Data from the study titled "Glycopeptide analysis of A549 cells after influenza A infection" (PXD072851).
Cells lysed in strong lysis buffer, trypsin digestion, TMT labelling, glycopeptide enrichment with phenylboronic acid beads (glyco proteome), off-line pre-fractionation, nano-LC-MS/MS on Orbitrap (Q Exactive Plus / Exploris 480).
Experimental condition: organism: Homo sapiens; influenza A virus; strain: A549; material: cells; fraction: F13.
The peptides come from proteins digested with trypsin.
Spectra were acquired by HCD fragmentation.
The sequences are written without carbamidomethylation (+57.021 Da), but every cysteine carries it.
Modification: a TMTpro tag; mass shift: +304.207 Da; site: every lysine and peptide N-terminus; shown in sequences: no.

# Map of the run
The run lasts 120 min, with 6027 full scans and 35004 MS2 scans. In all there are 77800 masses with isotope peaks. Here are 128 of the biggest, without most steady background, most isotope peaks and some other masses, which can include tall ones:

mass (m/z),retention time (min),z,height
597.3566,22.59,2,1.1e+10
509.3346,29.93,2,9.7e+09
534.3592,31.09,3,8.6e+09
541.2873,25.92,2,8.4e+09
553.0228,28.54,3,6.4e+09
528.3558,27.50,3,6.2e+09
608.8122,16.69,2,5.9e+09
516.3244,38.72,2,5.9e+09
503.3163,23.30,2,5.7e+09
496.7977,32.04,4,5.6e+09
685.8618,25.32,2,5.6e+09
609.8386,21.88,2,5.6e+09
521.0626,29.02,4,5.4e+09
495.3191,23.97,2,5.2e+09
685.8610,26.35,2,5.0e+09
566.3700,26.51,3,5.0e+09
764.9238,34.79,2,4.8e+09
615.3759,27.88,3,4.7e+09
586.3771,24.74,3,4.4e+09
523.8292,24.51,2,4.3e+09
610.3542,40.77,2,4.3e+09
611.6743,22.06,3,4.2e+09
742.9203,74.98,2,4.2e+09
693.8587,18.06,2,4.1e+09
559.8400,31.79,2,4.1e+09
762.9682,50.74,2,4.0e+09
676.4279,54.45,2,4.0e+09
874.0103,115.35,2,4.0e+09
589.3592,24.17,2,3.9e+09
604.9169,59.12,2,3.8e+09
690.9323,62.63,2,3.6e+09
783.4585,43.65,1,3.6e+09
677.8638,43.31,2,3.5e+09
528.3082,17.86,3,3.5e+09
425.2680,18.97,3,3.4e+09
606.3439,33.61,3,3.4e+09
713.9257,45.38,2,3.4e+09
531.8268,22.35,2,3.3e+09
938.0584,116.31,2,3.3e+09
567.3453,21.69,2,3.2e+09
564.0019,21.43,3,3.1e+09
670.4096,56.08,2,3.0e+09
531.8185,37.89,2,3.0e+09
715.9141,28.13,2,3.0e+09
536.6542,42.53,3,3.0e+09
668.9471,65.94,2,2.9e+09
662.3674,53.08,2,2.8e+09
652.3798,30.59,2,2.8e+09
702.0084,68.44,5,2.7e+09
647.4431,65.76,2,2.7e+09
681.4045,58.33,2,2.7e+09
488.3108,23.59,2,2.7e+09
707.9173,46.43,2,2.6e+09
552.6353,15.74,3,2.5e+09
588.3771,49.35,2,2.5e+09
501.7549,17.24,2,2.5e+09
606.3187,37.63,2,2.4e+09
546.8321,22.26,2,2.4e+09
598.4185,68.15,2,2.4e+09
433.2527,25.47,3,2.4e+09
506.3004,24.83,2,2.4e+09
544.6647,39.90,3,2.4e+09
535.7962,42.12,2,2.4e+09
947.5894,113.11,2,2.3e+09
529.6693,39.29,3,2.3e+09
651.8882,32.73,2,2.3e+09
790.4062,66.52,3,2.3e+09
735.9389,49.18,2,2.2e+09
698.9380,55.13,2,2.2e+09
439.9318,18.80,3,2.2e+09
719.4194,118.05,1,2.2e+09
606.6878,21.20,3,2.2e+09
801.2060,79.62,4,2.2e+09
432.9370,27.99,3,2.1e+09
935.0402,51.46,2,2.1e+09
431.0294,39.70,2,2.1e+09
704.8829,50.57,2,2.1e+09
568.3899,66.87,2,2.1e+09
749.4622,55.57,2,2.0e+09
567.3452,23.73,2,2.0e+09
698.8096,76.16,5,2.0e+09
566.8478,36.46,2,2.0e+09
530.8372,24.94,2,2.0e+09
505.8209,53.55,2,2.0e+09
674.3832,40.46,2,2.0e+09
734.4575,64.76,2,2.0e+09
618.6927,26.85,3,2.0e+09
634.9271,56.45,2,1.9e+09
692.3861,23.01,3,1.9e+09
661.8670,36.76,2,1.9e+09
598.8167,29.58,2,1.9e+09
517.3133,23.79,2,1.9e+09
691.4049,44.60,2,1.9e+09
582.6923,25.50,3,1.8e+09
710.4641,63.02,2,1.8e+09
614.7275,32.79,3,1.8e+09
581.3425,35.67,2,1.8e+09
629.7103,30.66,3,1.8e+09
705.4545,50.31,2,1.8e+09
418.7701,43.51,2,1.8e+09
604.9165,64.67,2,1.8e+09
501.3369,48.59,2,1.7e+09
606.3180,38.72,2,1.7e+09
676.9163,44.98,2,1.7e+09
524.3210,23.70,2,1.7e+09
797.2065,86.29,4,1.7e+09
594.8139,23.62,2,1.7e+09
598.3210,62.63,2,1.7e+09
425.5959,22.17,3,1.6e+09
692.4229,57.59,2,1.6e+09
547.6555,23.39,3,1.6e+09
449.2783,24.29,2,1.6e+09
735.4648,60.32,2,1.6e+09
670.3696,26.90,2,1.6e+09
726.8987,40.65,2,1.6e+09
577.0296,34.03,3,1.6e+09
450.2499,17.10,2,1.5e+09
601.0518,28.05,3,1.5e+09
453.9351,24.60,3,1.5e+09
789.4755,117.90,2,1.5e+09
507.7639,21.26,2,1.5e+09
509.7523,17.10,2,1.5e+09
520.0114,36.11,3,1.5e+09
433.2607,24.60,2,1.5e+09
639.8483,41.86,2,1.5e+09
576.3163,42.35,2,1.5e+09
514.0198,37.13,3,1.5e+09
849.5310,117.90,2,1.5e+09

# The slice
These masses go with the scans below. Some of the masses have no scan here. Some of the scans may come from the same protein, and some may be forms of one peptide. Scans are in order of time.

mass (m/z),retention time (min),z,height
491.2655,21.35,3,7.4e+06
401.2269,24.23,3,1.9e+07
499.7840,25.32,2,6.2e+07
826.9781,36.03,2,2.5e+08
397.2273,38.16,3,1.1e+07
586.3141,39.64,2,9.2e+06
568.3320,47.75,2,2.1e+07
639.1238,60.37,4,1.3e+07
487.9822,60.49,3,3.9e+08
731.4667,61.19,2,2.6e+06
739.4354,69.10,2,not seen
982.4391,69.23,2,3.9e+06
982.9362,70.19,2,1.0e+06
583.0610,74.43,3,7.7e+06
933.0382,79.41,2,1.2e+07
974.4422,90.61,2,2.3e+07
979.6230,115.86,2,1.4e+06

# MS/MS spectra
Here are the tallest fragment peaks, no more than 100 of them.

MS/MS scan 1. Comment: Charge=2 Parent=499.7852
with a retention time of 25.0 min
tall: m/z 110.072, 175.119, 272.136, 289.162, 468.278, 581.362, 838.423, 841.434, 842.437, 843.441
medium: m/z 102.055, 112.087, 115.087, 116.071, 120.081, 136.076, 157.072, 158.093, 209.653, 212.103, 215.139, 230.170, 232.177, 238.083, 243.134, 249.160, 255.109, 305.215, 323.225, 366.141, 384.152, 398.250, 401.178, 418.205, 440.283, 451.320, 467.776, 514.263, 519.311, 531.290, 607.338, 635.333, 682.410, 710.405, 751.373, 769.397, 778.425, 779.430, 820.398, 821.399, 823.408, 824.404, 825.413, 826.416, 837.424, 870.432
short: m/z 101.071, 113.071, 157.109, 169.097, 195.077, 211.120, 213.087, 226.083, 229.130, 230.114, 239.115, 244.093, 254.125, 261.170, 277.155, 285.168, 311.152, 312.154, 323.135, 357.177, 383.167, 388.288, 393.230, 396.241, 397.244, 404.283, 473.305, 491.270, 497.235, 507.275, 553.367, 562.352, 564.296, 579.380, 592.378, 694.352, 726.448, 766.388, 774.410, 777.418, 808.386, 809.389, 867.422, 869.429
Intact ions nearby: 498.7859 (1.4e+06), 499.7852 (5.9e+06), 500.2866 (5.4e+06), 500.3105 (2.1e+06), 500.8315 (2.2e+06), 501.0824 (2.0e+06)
Peptide: no reliable match

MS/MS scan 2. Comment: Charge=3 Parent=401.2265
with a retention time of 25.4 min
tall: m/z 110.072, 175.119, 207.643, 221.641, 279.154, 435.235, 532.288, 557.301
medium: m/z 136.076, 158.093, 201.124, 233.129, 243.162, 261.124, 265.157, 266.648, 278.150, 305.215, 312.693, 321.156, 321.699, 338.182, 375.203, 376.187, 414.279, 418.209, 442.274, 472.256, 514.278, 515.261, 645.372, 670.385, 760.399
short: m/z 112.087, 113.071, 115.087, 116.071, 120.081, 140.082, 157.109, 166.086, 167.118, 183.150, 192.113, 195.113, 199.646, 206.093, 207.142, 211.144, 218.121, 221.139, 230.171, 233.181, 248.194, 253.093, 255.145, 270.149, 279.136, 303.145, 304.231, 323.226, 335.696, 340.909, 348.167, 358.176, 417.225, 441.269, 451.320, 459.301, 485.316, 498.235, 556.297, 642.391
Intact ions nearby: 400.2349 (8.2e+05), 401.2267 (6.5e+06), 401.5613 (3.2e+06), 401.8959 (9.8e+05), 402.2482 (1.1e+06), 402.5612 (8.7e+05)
Peptide: HDLPPYR
Reliability: 99%
Lower-ranked matches: none
Marked peaks:
mz,ion
175.119,y1
338.182,y2
435.235,y3
218.121,y3^2
532.288,y4
266.648,y4^2
645.372,y5
760.399,y6
442.274,b1
221.641,b1^2
557.301,b2
279.154,b2^2
670.385,b3
335.696,b3^2
514.278,b6^2
157.109,y1-H2O
158.093,y1-NH3
321.156,y2-NH3
417.225,y3-H2O
418.209,y3-NH3
515.261,y4-NH3
270.149,b2-H2O^2
414.279,a1
642.391,a3
167.118,int. PP-CO
183.150,int. LP-CO
195.113,int. PP
211.144,int. LP
233.129,int. PY-CO
261.124,int. PY
358.176,int. PPY
110.072,immonium H
112.087,immonium R-NH3
136.076,immonium Y
305.215,tag ion

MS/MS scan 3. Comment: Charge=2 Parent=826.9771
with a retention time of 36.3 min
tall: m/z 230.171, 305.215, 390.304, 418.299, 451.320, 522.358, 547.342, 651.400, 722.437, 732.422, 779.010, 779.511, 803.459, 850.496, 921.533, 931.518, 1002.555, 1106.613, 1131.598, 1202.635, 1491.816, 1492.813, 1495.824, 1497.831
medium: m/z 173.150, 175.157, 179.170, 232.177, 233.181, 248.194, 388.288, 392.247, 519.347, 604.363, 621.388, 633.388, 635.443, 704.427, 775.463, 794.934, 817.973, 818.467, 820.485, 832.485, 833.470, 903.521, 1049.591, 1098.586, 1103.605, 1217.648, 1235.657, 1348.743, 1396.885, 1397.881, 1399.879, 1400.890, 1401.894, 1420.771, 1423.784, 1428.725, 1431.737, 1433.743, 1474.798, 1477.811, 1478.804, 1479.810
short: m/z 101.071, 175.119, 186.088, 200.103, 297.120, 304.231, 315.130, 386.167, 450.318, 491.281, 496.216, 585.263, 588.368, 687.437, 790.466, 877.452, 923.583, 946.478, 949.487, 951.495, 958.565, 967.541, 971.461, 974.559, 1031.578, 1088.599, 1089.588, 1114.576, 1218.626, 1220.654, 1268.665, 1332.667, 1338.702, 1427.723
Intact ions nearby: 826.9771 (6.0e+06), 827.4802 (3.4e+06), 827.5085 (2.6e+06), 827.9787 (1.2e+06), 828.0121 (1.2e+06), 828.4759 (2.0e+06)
Peptide: LEGQAQAEAK
Reliability: 99%
Lower-ranked matches: none
Marked peaks:
mz,ion
451.320,y1
522.358,y2
651.400,y3
722.437,y4
850.496,y5
921.533,y6
1049.591,y7
1106.613,y8
1235.657,y9
418.299,b1
547.342,b2
604.363,b3
732.422,b4
803.459,b5
931.518,b6
1002.555,b7
1131.598,b8
1202.635,b9
633.388,y3-H2O
704.427,y4-H2O
832.485,y5-H2O
833.470,y5-NH3
903.521,y6-H2O
1031.578,y7-H2O
1088.599,y8-H2O
1089.588,y8-NH3
1217.648,y9-H2O
1218.626,y9-NH3
1114.576,b8-NH3
390.304,a1
519.347,a2
775.463,a5
974.559,a7
1103.605,a8
817.973,precursor-H2O^2
818.467,precursor-NH3^2
186.088,int. GQ
200.103,int. QA
297.120,int. EGQ-H2O
315.130,int. EGQ
386.167,int. EGQA
101.071,immonium Q
305.215,tag ion

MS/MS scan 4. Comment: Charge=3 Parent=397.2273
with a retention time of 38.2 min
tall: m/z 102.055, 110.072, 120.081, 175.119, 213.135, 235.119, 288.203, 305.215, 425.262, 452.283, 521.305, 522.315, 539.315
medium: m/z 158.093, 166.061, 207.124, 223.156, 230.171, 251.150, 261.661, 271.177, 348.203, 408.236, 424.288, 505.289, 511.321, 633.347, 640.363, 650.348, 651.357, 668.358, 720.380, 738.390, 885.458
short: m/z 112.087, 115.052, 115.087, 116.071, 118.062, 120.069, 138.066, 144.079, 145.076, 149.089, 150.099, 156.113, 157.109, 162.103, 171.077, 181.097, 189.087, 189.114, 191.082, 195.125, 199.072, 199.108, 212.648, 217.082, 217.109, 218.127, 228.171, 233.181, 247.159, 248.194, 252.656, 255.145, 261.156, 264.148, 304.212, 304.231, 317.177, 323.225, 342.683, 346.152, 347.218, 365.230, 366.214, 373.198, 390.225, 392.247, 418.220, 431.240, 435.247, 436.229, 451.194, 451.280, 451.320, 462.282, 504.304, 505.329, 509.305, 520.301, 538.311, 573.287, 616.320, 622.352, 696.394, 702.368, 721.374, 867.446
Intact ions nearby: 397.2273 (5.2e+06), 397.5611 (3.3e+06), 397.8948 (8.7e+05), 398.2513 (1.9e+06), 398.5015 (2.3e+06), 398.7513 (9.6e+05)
Peptide: FSEPHLR
Reliability: 99%
Lower-ranked matches: none
Marked peaks:
mz,ion
175.119,y1
288.203,y2
425.262,y3
213.135,y3^2
522.315,y4
261.661,y4^2
651.357,y5
738.390,y6
452.283,b1
539.315,b2
668.358,b3
157.109,y1-H2O
158.093,y1-NH3
271.177,y2-NH3
408.236,y3-NH3
504.304,y4-H2O
505.289,y4-NH3
633.347,y5-H2O
317.177,y5-H2O^2
720.380,y6-H2O
521.305,b2-H2O
650.348,b3-H2O
424.288,a1
511.321,a2
640.363,a3
189.087,int. SE-CO
199.072,int. SE-H2O
207.124,int. PH-CO
217.082,int. SE
223.156,int. HL-CO
235.119,int. PH
251.150,int. HL
348.203,int. PHL
451.194,int. SEPH
102.055,immonium E
110.072,immonium H
112.087,immonium R-NH3
120.081,immonium F
305.215,tag ion

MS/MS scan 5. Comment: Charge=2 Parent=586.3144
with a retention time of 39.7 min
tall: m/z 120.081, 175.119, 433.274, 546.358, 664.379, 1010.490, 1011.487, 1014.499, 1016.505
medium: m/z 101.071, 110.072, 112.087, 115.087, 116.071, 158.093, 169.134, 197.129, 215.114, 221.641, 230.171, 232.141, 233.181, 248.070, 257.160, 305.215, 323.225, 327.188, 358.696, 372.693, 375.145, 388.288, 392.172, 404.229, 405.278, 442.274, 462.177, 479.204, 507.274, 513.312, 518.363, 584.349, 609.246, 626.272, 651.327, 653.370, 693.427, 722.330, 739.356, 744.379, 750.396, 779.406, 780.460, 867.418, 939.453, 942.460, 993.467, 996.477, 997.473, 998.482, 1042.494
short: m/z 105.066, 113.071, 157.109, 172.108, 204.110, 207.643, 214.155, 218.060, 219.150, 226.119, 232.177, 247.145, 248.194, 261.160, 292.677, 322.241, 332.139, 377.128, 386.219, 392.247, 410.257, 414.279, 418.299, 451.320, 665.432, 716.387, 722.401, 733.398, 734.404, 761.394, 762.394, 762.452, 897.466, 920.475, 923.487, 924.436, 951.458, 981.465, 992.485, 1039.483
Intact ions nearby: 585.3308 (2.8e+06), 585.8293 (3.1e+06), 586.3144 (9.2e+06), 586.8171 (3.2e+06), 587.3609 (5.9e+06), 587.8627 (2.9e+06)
Peptide: QIFSCGR
Reliability: 99%
Lower-ranked matches: none
Marked peaks:
mz,ion
175.119,y1
232.141,y2
392.172,y3
479.204,y4
626.272,y5
739.356,y6
433.274,b1
546.358,b2
693.427,b3
780.460,b4
157.109,y1-H2O
158.093,y1-NH3
215.114,y2-NH3
375.145,y3-NH3
462.177,y4-NH3
609.246,y5-NH3
722.330,y6-NH3
762.452,b4-H2O
405.278,a1
518.363,a2
665.432,a3
101.071,immonium Q
112.087,immonium R-NH3
120.081,immonium F
305.215,tag ion

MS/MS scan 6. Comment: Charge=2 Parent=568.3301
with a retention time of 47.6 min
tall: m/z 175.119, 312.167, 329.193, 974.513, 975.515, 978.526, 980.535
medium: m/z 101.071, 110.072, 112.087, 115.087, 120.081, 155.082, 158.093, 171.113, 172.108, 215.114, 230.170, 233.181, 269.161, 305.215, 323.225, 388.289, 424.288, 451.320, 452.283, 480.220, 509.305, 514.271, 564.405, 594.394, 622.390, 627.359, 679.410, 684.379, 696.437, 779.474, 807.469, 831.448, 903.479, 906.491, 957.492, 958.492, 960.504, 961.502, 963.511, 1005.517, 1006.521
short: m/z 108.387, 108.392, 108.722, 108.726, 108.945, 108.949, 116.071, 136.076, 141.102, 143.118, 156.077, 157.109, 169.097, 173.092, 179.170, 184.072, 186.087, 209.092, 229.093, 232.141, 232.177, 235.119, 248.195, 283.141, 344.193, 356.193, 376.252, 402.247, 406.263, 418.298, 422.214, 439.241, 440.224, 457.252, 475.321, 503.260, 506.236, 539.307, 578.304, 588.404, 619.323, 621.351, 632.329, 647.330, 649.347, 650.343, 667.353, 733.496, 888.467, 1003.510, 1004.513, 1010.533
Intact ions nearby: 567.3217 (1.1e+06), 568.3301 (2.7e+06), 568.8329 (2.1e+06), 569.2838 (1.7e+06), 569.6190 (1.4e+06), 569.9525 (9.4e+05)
Peptide: FGLGQPGR
Reliability: 99%
Lower-ranked matches: none
Marked peaks:
mz,ion
175.119,y1
232.141,y2
329.193,y3
457.252,y4
514.271,y5
627.359,y6
684.379,y7
452.283,b1
509.305,b2
622.390,b3
679.410,b4
807.469,b5
157.109,y1-H2O
158.093,y1-NH3
215.114,y2-NH3
312.167,y3-NH3
439.241,y4-H2O
440.224,y4-NH3
667.353,y7-NH3
424.288,a1
594.394,a3
779.474,a5
283.141,int. GQP
356.193,int. GLGQ
101.071,immonium Q
112.087,immonium R-NH3
120.081,immonium F
305.215,tag ion

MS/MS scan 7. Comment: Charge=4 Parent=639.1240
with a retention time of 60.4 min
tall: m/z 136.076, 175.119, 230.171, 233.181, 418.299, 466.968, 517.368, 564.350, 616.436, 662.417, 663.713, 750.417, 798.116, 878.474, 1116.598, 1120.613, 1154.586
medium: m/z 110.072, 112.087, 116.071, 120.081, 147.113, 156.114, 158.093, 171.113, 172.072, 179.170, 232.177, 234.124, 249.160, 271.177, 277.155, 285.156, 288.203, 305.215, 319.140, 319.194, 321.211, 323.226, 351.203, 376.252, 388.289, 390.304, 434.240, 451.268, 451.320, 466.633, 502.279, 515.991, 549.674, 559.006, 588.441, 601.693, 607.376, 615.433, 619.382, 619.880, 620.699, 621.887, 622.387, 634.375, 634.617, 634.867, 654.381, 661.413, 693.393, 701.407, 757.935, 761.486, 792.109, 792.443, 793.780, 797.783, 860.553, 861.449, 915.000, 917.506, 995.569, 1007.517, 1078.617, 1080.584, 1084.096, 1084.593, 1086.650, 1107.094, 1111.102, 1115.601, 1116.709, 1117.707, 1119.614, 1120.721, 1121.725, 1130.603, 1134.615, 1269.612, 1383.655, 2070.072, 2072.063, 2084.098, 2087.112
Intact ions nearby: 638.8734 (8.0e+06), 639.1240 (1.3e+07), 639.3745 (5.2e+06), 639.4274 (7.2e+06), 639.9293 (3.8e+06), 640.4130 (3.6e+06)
Peptide: KKNDFEQGELYLR isolated at M+1
Reliability: 99%
Lower-ranked matches: none
Marked peaks:
mz,ion
175.119,y1
288.203,y2
451.268,y3
564.350,y4
693.393,y5
750.417,y6
878.474,y7
1007.517,y8
1154.586,y9
1269.612,y10
1383.655,y11
466.968,b4^3
515.991,b5^3
559.006,b6^3
601.693,b7^3
620.699,b8^3
663.713,b9^3
701.407,b10^3
158.093,y1-NH3
271.177,y2-NH3
434.240,y3-NH3
861.449,y7-NH3
634.375,precursor-H2O^4
634.617,precursor-NH3^4
112.087,immonium R-NH3
120.081,immonium F
136.076,immonium Y
305.215,tag ion
634.867,precursor-NH3^4 isotope

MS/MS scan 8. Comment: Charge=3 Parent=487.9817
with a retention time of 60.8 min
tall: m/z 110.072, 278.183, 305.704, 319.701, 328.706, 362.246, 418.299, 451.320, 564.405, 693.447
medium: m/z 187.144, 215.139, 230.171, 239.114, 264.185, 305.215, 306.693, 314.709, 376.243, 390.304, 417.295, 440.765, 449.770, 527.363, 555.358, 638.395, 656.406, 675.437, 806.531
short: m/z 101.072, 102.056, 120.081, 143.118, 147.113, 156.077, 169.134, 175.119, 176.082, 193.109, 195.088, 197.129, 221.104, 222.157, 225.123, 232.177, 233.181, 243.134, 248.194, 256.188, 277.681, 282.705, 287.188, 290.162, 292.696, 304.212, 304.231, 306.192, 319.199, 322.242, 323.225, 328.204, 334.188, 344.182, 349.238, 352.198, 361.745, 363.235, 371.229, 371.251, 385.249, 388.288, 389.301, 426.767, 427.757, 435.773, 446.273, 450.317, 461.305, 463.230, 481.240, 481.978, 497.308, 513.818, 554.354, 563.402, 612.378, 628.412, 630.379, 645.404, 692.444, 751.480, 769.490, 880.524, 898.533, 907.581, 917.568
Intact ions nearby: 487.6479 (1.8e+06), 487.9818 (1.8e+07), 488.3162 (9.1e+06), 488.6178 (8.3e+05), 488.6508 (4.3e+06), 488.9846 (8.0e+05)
Peptide: IHTLELK
Reliability: 99%
Lower-ranked matches: none
Marked peaks:
mz,ion
451.320,y1
564.405,y2
282.705,y2^2
693.447,y3
806.531,y4
907.581,y5
418.299,b1
555.358,b2
278.183,b2^2
656.406,b3
328.706,b3^2
769.490,b4
385.249,b4^2
898.533,b5
449.770,b5^2
675.437,y3-H2O
513.818,y6-H2O^2
638.395,b3-H2O
319.701,b3-H2O^2
751.480,b4-H2O
376.243,b4-H2O^2
880.524,b5-H2O
440.765,b5-H2O^2
497.308,b6-H2O^2
390.304,a1
527.363,a2
628.412,a3
481.978,precursor-H2O^3
187.144,int. TL-CO
197.129,int. TL-H2O
215.139,int. TL
221.104,int. HT-H2O
225.123,int. LE-H2O
239.114,int. HT
243.134,int. LE
334.188,int. HTL-H2O
344.182,int. TLE
352.198,int. HTL
481.240,int. HTLE
102.056,immonium E
110.072,immonium H
305.215,tag ion

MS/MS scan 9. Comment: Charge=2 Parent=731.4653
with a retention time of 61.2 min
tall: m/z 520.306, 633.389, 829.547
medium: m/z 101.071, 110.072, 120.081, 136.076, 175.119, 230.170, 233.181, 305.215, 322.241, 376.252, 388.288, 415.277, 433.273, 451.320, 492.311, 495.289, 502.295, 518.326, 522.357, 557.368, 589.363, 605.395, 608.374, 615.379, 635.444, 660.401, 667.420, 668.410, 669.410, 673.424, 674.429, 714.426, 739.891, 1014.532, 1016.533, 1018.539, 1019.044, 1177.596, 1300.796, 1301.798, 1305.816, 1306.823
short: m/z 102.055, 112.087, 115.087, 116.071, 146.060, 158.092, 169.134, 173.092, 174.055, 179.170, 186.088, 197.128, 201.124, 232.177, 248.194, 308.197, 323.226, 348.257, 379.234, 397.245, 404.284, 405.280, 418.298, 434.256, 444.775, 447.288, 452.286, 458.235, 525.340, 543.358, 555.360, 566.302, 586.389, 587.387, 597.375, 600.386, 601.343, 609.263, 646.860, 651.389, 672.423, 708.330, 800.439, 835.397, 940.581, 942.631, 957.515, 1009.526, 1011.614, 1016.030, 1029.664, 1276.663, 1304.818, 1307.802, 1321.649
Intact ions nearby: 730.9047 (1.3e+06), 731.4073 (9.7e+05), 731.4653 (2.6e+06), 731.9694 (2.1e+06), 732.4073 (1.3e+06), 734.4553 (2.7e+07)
Peptide: QSLPPLAK
Reliability: 90%
Lower-ranked matches: none
Marked peaks:
mz,ion
451.320,y1
522.357,y2
635.444,y3
829.547,y5
415.277,y5^2
942.631,y6
1029.664,y7
433.273,b1
520.306,b2
633.389,b3
940.581,b6
1011.614,b7
502.295,b2-H2O
615.379,b3-H2O
405.280,a1
492.311,a2
605.395,a3
201.124,int. SL
308.197,int. LPP
379.234,int. PPLA
101.071,immonium Q
305.215,tag ion
Likely interfering peptide: VRPCVVYGGADIGQQIR (3+, m/z 731.41): y1 175.119, y5 601.343, y6 714.426, y9 957.515, y10 1014.532, y11 1177.596, y12 1276.663

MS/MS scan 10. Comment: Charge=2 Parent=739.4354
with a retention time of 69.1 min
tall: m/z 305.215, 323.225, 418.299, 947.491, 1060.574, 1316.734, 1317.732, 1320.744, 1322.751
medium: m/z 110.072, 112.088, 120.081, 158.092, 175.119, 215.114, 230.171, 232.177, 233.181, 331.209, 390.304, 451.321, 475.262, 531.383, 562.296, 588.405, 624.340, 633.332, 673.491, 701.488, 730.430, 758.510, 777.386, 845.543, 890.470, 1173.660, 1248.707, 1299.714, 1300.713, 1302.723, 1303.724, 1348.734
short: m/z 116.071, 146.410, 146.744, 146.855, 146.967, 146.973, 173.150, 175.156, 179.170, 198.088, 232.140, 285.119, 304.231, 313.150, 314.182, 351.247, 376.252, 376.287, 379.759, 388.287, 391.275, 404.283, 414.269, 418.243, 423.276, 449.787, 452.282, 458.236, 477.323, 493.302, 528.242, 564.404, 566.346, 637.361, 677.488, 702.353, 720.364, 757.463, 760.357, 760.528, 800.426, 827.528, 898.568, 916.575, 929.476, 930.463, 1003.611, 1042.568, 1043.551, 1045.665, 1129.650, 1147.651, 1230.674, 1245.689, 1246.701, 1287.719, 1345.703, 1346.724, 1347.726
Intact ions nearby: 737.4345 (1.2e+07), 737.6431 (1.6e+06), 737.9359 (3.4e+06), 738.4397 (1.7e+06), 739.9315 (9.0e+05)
Peptide: LLGLGSASGSVGR
Reliability: 99%
Lower-ranked matches: none
Marked peaks:
mz,ion
175.119,y1
232.140,y2
331.209,y3
418.243,y4
475.262,y5
562.296,y6
633.332,y7
720.364,y8
777.386,y9
890.470,y10
947.491,y11
1060.574,y12
418.299,b1
531.383,b2
588.405,b3
701.488,b4
758.510,b5
845.543,b6
916.575,b7
1003.611,b8
158.092,y1-NH3
215.114,y2-NH3
314.182,y3-NH3
458.236,y5-NH3
702.353,y8-H2O
760.357,y9-NH3
929.476,y11-H2O
930.463,y11-NH3
1042.568,y12-H2O
1043.551,y12-NH3
827.528,b6-H2O
898.568,b7-H2O
1129.650,b10-H2O
390.304,a1
673.491,a4
730.430,precursor-H2O^2
112.088,immonium R-NH3
305.215,tag ion

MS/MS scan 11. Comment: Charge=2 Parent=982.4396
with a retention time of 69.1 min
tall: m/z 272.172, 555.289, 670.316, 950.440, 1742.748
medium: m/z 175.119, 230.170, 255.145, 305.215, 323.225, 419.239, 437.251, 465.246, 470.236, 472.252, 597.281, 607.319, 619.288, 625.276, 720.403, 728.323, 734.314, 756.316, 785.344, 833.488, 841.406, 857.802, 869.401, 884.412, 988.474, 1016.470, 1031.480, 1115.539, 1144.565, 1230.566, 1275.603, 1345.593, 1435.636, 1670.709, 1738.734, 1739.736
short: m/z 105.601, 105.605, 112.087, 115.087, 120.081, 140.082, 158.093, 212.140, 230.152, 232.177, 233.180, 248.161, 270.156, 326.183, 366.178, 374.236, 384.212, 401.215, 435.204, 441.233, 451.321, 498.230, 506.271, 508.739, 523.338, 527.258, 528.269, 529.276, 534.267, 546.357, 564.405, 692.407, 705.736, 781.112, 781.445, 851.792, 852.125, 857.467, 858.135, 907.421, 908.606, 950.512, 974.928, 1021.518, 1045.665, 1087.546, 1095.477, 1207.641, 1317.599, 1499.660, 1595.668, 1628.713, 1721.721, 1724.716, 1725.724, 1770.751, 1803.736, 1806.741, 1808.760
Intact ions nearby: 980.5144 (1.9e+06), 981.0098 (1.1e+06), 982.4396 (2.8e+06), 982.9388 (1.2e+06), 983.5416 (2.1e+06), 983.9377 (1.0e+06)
Peptide: CCMLFVDDM(+15.99)AEPR
Reliability: 99%
Lower-ranked matches: none
Marked peaks:
mz,ion
175.119,y1
272.172,y2
401.215,y3
472.252,y4
619.288,y5
734.314,y6
1095.477,y9
465.246,b1
625.276,b2
756.316,b3
869.401,b4
1016.470,b5
1115.539,b6
1230.566,b7
1345.593,b8
158.093,y1-NH3
255.145,y2-NH3
555.289,y5-CH4SO
670.316,y6-CH4SO
785.344,y7-CH4SO
884.412,y8-CH4SO
1031.480,y9-CH4SO
1144.565,y10-CH4SO
1275.603,y11-CH4SO
1435.636,y12-CH4SO
1499.660,b10-CH4SO
1628.713,b11-CH4SO
437.251,a1
597.281,a2
728.323,a3
841.406,a4
988.474,a5
1087.546,a6
1317.599,a8
950.440,precursor-CH4SO^2
112.087,immonium R-NH3
120.081,immonium F
305.215,tag ion

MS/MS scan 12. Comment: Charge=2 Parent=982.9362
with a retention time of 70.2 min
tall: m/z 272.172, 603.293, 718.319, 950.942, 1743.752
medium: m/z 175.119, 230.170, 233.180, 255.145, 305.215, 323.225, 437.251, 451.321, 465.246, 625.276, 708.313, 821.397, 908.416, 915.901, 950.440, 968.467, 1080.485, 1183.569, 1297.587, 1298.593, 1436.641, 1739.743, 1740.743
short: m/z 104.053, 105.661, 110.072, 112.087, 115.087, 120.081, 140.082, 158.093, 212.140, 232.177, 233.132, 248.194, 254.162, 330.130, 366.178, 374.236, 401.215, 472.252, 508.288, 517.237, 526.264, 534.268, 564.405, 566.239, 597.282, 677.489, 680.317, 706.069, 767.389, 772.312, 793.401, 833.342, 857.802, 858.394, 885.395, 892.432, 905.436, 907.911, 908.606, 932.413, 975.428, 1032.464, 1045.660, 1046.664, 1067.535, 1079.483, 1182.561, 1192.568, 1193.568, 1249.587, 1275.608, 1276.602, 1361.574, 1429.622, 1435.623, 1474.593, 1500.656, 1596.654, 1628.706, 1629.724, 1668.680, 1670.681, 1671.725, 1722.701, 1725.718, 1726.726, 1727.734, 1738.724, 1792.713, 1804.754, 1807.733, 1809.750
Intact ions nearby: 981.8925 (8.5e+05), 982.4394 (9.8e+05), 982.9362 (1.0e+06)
Peptide: CCM(+15.99)LFVDDMAEPR isolated at M+1
Reliability: 90%
Lower-ranked matches: none
Marked peaks:
mz,ion
175.119,y1
272.172,y2
401.215,y3
472.252,y4
603.293,y5
718.319,y6
833.342,y7
932.413,y8
1079.483,y9
1192.568,y10
465.246,b1
625.276,b2
772.312,b3
885.395,b4
1032.464,b5
158.093,y1-NH3
254.162,y2-H2O
255.145,y2-NH3
1275.608,y11-CH4SO
708.313,b3-CH4SO
821.397,b4-CH4SO
968.467,b5-CH4SO
1067.535,b6-CH4SO
1182.561,b7-CH4SO
1297.587,b8-CH4SO
1628.706,b11-CH4SO
437.251,a1
597.282,a2
950.440,precursor-CH4SO^2
330.130,int. VDD
104.053,immonium M
112.087,immonium R-NH3
120.081,immonium F
305.215,tag ion
950.942,precursor-CH4SO^2 isotope
1080.485,y9 isotope
1183.569,b7-CH4SO isotope
1193.568,y10 isotope
1276.602,y11-CH4SO isotope
1298.593,b8-CH4SO isotope

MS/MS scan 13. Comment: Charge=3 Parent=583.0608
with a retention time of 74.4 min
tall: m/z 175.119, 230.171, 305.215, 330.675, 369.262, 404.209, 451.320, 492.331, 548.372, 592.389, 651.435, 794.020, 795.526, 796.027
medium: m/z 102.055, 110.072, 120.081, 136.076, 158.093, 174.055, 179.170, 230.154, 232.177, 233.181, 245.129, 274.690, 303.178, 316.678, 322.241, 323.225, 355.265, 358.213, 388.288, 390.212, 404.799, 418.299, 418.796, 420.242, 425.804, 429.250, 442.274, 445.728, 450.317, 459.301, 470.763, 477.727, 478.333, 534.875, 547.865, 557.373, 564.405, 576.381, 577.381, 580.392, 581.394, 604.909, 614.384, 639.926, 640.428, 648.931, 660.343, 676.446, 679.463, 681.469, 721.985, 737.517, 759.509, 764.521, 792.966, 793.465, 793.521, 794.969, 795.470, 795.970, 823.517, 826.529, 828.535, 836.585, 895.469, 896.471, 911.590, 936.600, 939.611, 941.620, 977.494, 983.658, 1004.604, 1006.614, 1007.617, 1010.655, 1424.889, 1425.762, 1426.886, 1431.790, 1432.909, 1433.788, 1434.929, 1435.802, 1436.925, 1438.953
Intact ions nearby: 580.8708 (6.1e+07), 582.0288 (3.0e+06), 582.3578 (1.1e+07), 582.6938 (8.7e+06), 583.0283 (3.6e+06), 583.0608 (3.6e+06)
Peptide: KVFLSIK
Reliability: 99%
Lower-ranked matches: none
Marked peaks:
mz,ion
451.320,y1
564.405,y2
651.435,y3
764.521,y4
911.590,y5
1010.655,y6
737.517,b1
369.262,b1^2
836.585,b2
418.796,b2^2
983.658,b3
492.331,b3^2
592.389,b5^2
648.931,b6^2
639.926,b6-H2O^2
577.381,precursor-NH3^3
120.081,immonium F
305.215,tag ion
640.428,b6-H2O^2 isotope

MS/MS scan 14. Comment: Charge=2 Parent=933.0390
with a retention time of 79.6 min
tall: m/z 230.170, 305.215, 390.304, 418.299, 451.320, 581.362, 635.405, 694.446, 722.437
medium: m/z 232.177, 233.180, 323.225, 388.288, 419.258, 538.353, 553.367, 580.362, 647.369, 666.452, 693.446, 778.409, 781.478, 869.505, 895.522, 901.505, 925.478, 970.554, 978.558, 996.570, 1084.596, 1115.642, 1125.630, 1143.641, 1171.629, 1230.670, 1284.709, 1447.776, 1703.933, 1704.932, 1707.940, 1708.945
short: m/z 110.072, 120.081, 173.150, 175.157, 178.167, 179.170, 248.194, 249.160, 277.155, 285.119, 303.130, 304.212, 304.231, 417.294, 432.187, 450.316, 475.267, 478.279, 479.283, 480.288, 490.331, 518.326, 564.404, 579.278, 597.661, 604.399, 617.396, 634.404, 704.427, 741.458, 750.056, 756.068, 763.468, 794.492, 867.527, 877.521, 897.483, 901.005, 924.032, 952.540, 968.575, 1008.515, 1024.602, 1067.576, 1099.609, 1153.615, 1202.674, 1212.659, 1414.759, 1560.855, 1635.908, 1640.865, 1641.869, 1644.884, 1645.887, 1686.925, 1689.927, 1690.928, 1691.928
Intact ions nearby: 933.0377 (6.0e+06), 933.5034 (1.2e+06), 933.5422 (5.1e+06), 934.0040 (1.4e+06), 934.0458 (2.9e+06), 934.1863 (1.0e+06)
Peptide: IYISNTFSPSK
Reliability: 99%
Lower-ranked matches: none
Marked peaks:
mz,ion
451.320,y1
538.353,y2
635.405,y3
722.437,y4
869.505,y5
970.554,y6
1084.596,y7
1171.629,y8
1284.709,y9
1447.776,y10
418.299,b1
581.362,b2
694.446,b3
781.478,b4
895.522,b5
996.570,b6
1143.641,b7
1230.670,b8
1414.759,b10
617.396,y3-H2O
704.427,y4-H2O
952.540,y6-H2O
1067.576,y7-NH3
1153.615,y8-H2O
763.468,b4-H2O
978.558,b6-H2O
1125.630,b7-H2O
1212.659,b8-H2O
390.304,a1
553.367,a2
666.452,a3
867.527,a5
968.575,a6
1115.642,a7
1202.674,a8
924.032,precursor-H2O^2
249.160,int. YI-CO
277.155,int. YI
285.119,int. SNT-H2O
303.130,int. SNT
120.081,immonium F
305.215,tag ion

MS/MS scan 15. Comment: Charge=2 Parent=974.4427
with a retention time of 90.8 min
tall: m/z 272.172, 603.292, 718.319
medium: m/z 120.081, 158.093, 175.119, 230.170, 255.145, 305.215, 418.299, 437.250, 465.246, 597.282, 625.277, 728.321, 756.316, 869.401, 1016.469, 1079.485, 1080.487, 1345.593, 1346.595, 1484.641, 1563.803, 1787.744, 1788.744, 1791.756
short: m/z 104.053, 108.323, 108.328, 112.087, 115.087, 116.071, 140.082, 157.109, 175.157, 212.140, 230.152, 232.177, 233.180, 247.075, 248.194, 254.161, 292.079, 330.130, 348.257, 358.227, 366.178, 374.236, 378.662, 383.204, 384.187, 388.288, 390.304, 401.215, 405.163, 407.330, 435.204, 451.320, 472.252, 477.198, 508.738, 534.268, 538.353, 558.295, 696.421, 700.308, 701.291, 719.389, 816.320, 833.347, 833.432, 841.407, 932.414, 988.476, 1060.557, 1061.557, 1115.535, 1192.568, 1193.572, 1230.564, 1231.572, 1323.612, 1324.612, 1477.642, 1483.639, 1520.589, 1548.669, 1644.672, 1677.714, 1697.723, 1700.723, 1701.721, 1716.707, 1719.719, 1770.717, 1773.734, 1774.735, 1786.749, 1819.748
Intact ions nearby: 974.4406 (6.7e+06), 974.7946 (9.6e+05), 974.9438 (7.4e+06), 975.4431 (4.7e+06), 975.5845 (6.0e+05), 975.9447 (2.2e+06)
Compared with scan 11, this peptide measures about 15.99 Da lighter. The peaks in common include scan 11's b5, b6, b7, b8, y1, y2, y3 and y4. Shifted by that mass: that scan's y5 to 603.292, y6 to 718.319, y9 to 1079.485.
Peptide: CCMLFVDDMAEPR
Reliability: 99%
Lower-ranked matches: none
Marked peaks:
mz,ion
175.119,y1
272.172,y2
401.215,y3
472.252,y4
603.292,y5
718.319,y6
833.347,y7
932.414,y8
1079.485,y9
1192.568,y10
1323.612,y11
1483.639,y12
465.246,b1
625.277,b2
756.316,b3
869.401,b4
1016.469,b5
1115.535,b6
1230.564,b7
1345.593,b8
157.109,y1-H2O
158.093,y1-NH3
254.161,y2-H2O
255.145,y2-NH3
383.204,y3-H2O
384.187,y3-NH3
700.308,y6-H2O
701.291,y6-NH3
816.320,y7-NH3
437.250,a1
597.282,a2
728.321,a3
841.407,a4
988.476,a5
247.075,int. DM
292.079,int. CM
330.130,int. VDD
405.163,int. CML
477.198,int. FVDD
104.053,immonium M
112.087,immonium R-NH3
120.081,immonium F
305.215,tag ion
1080.487,y9 isotope
1193.572,y10 isotope
1231.572,b7 isotope
1324.612,y11 isotope
1346.595,b8 isotope

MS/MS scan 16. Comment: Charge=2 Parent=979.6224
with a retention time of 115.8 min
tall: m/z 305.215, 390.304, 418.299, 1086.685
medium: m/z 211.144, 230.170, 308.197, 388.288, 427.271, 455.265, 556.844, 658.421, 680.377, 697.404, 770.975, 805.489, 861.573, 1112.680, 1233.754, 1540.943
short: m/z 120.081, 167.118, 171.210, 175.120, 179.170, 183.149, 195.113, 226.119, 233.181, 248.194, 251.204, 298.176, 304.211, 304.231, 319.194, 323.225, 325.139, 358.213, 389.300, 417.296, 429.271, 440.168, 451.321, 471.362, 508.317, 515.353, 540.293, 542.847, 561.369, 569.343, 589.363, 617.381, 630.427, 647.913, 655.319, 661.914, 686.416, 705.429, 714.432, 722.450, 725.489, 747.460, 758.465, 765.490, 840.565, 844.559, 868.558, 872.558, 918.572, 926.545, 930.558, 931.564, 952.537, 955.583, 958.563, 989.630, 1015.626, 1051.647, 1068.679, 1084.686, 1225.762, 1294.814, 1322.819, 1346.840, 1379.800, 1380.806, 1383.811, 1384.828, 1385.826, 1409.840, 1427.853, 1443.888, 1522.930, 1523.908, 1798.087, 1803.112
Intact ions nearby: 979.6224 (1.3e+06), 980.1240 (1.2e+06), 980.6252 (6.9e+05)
Peptide: IPPLFPQKPLSL
Reliability: 99%
Lower-ranked matches: none
Marked peaks:
mz,ion
429.271,y4
861.573,y5
989.630,y6
1086.685,y7
1233.754,y8
617.381,y8^2
1346.840,y9
1443.888,y10
722.450,y10^2
1540.943,y11
770.975,y11^2
418.299,b1
515.353,b2
725.489,b4
872.558,b5
765.490,b8^2
1068.679,y7-H2O
1522.930,y11-H2O
1523.908,y11-NH3
390.304,a1
844.559,a5
167.118,int. PP-CO
183.149,int. PL-CO
195.113,int. PP
211.144,int. PL
226.119,int. PQ
298.176,int. PLS
308.197,int. PPL
358.213,int. PLF
455.265,int. PPLF
561.369,int. QK
658.421,int. PQK
680.377,int. PPLFPQ
805.489,int. FPQK
868.558,int. PQKPL
1015.626,int. PLFPQK
120.081,immonium F
305.215,tag ion

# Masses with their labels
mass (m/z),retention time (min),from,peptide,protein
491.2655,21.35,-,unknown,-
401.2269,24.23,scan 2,HDLPPYR,CCAR2
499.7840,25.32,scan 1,unknown,-
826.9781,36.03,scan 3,LEGQAQAEAK,PES1
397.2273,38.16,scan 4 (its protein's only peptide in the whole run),FSEPHLR,PGAP4 (rests on one peptide)
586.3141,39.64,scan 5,QIFSCGR,SMARCD2
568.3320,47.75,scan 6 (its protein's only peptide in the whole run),FGLGQPGR,CLASP1 (rests on one peptide)
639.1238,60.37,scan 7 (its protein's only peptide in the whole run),KKNDFEQGELYLR isolated at M+1,LACTB (rests on one peptide)
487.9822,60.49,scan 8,IHTLELK,CCAR2
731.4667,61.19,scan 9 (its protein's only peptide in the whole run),QSLPPLAK,RASSF8 (rests on one peptide)
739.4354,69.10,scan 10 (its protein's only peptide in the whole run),LLGLGSASGSVGR,MMTAG2 (rests on one peptide)
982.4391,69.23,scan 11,CCMLFVDDM(+15.99)AEPR,CCAR2
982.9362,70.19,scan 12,CCM(+15.99)LFVDDMAEPR isolated at M+1,CCAR2
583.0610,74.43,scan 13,KVFLSIK,PES1
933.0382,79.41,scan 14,IYISNTFSPSK,SMARCD2
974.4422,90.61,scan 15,CCMLFVDDMAEPR,CCAR2
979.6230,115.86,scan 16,IPPLFPQKPLSL,CCAR2

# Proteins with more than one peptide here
- Scans 2, 8, 11, 12, 15 and 16: 4 peptides of Cell cycle and apoptosis regulator protein 2 (CCAR2, Q8N163). These scans cover residues 155-166, 219-225, 324-336 and 833-839 of its 923 residues.
- Scans 3 and 13: 2 peptides of Pescadillo homolog (PES1, O00541). These scans cover residues 180-186 and 250-259 of its 588 residues.
- Scans 5 and 14: 2 peptides of SWI/SNF-related matrix-associated actin-dependent regulator of chromatin subfamily D member 2 (SMARCD2, Q92925). These scans cover residues 196-206 and 361-367 of its 531 residues.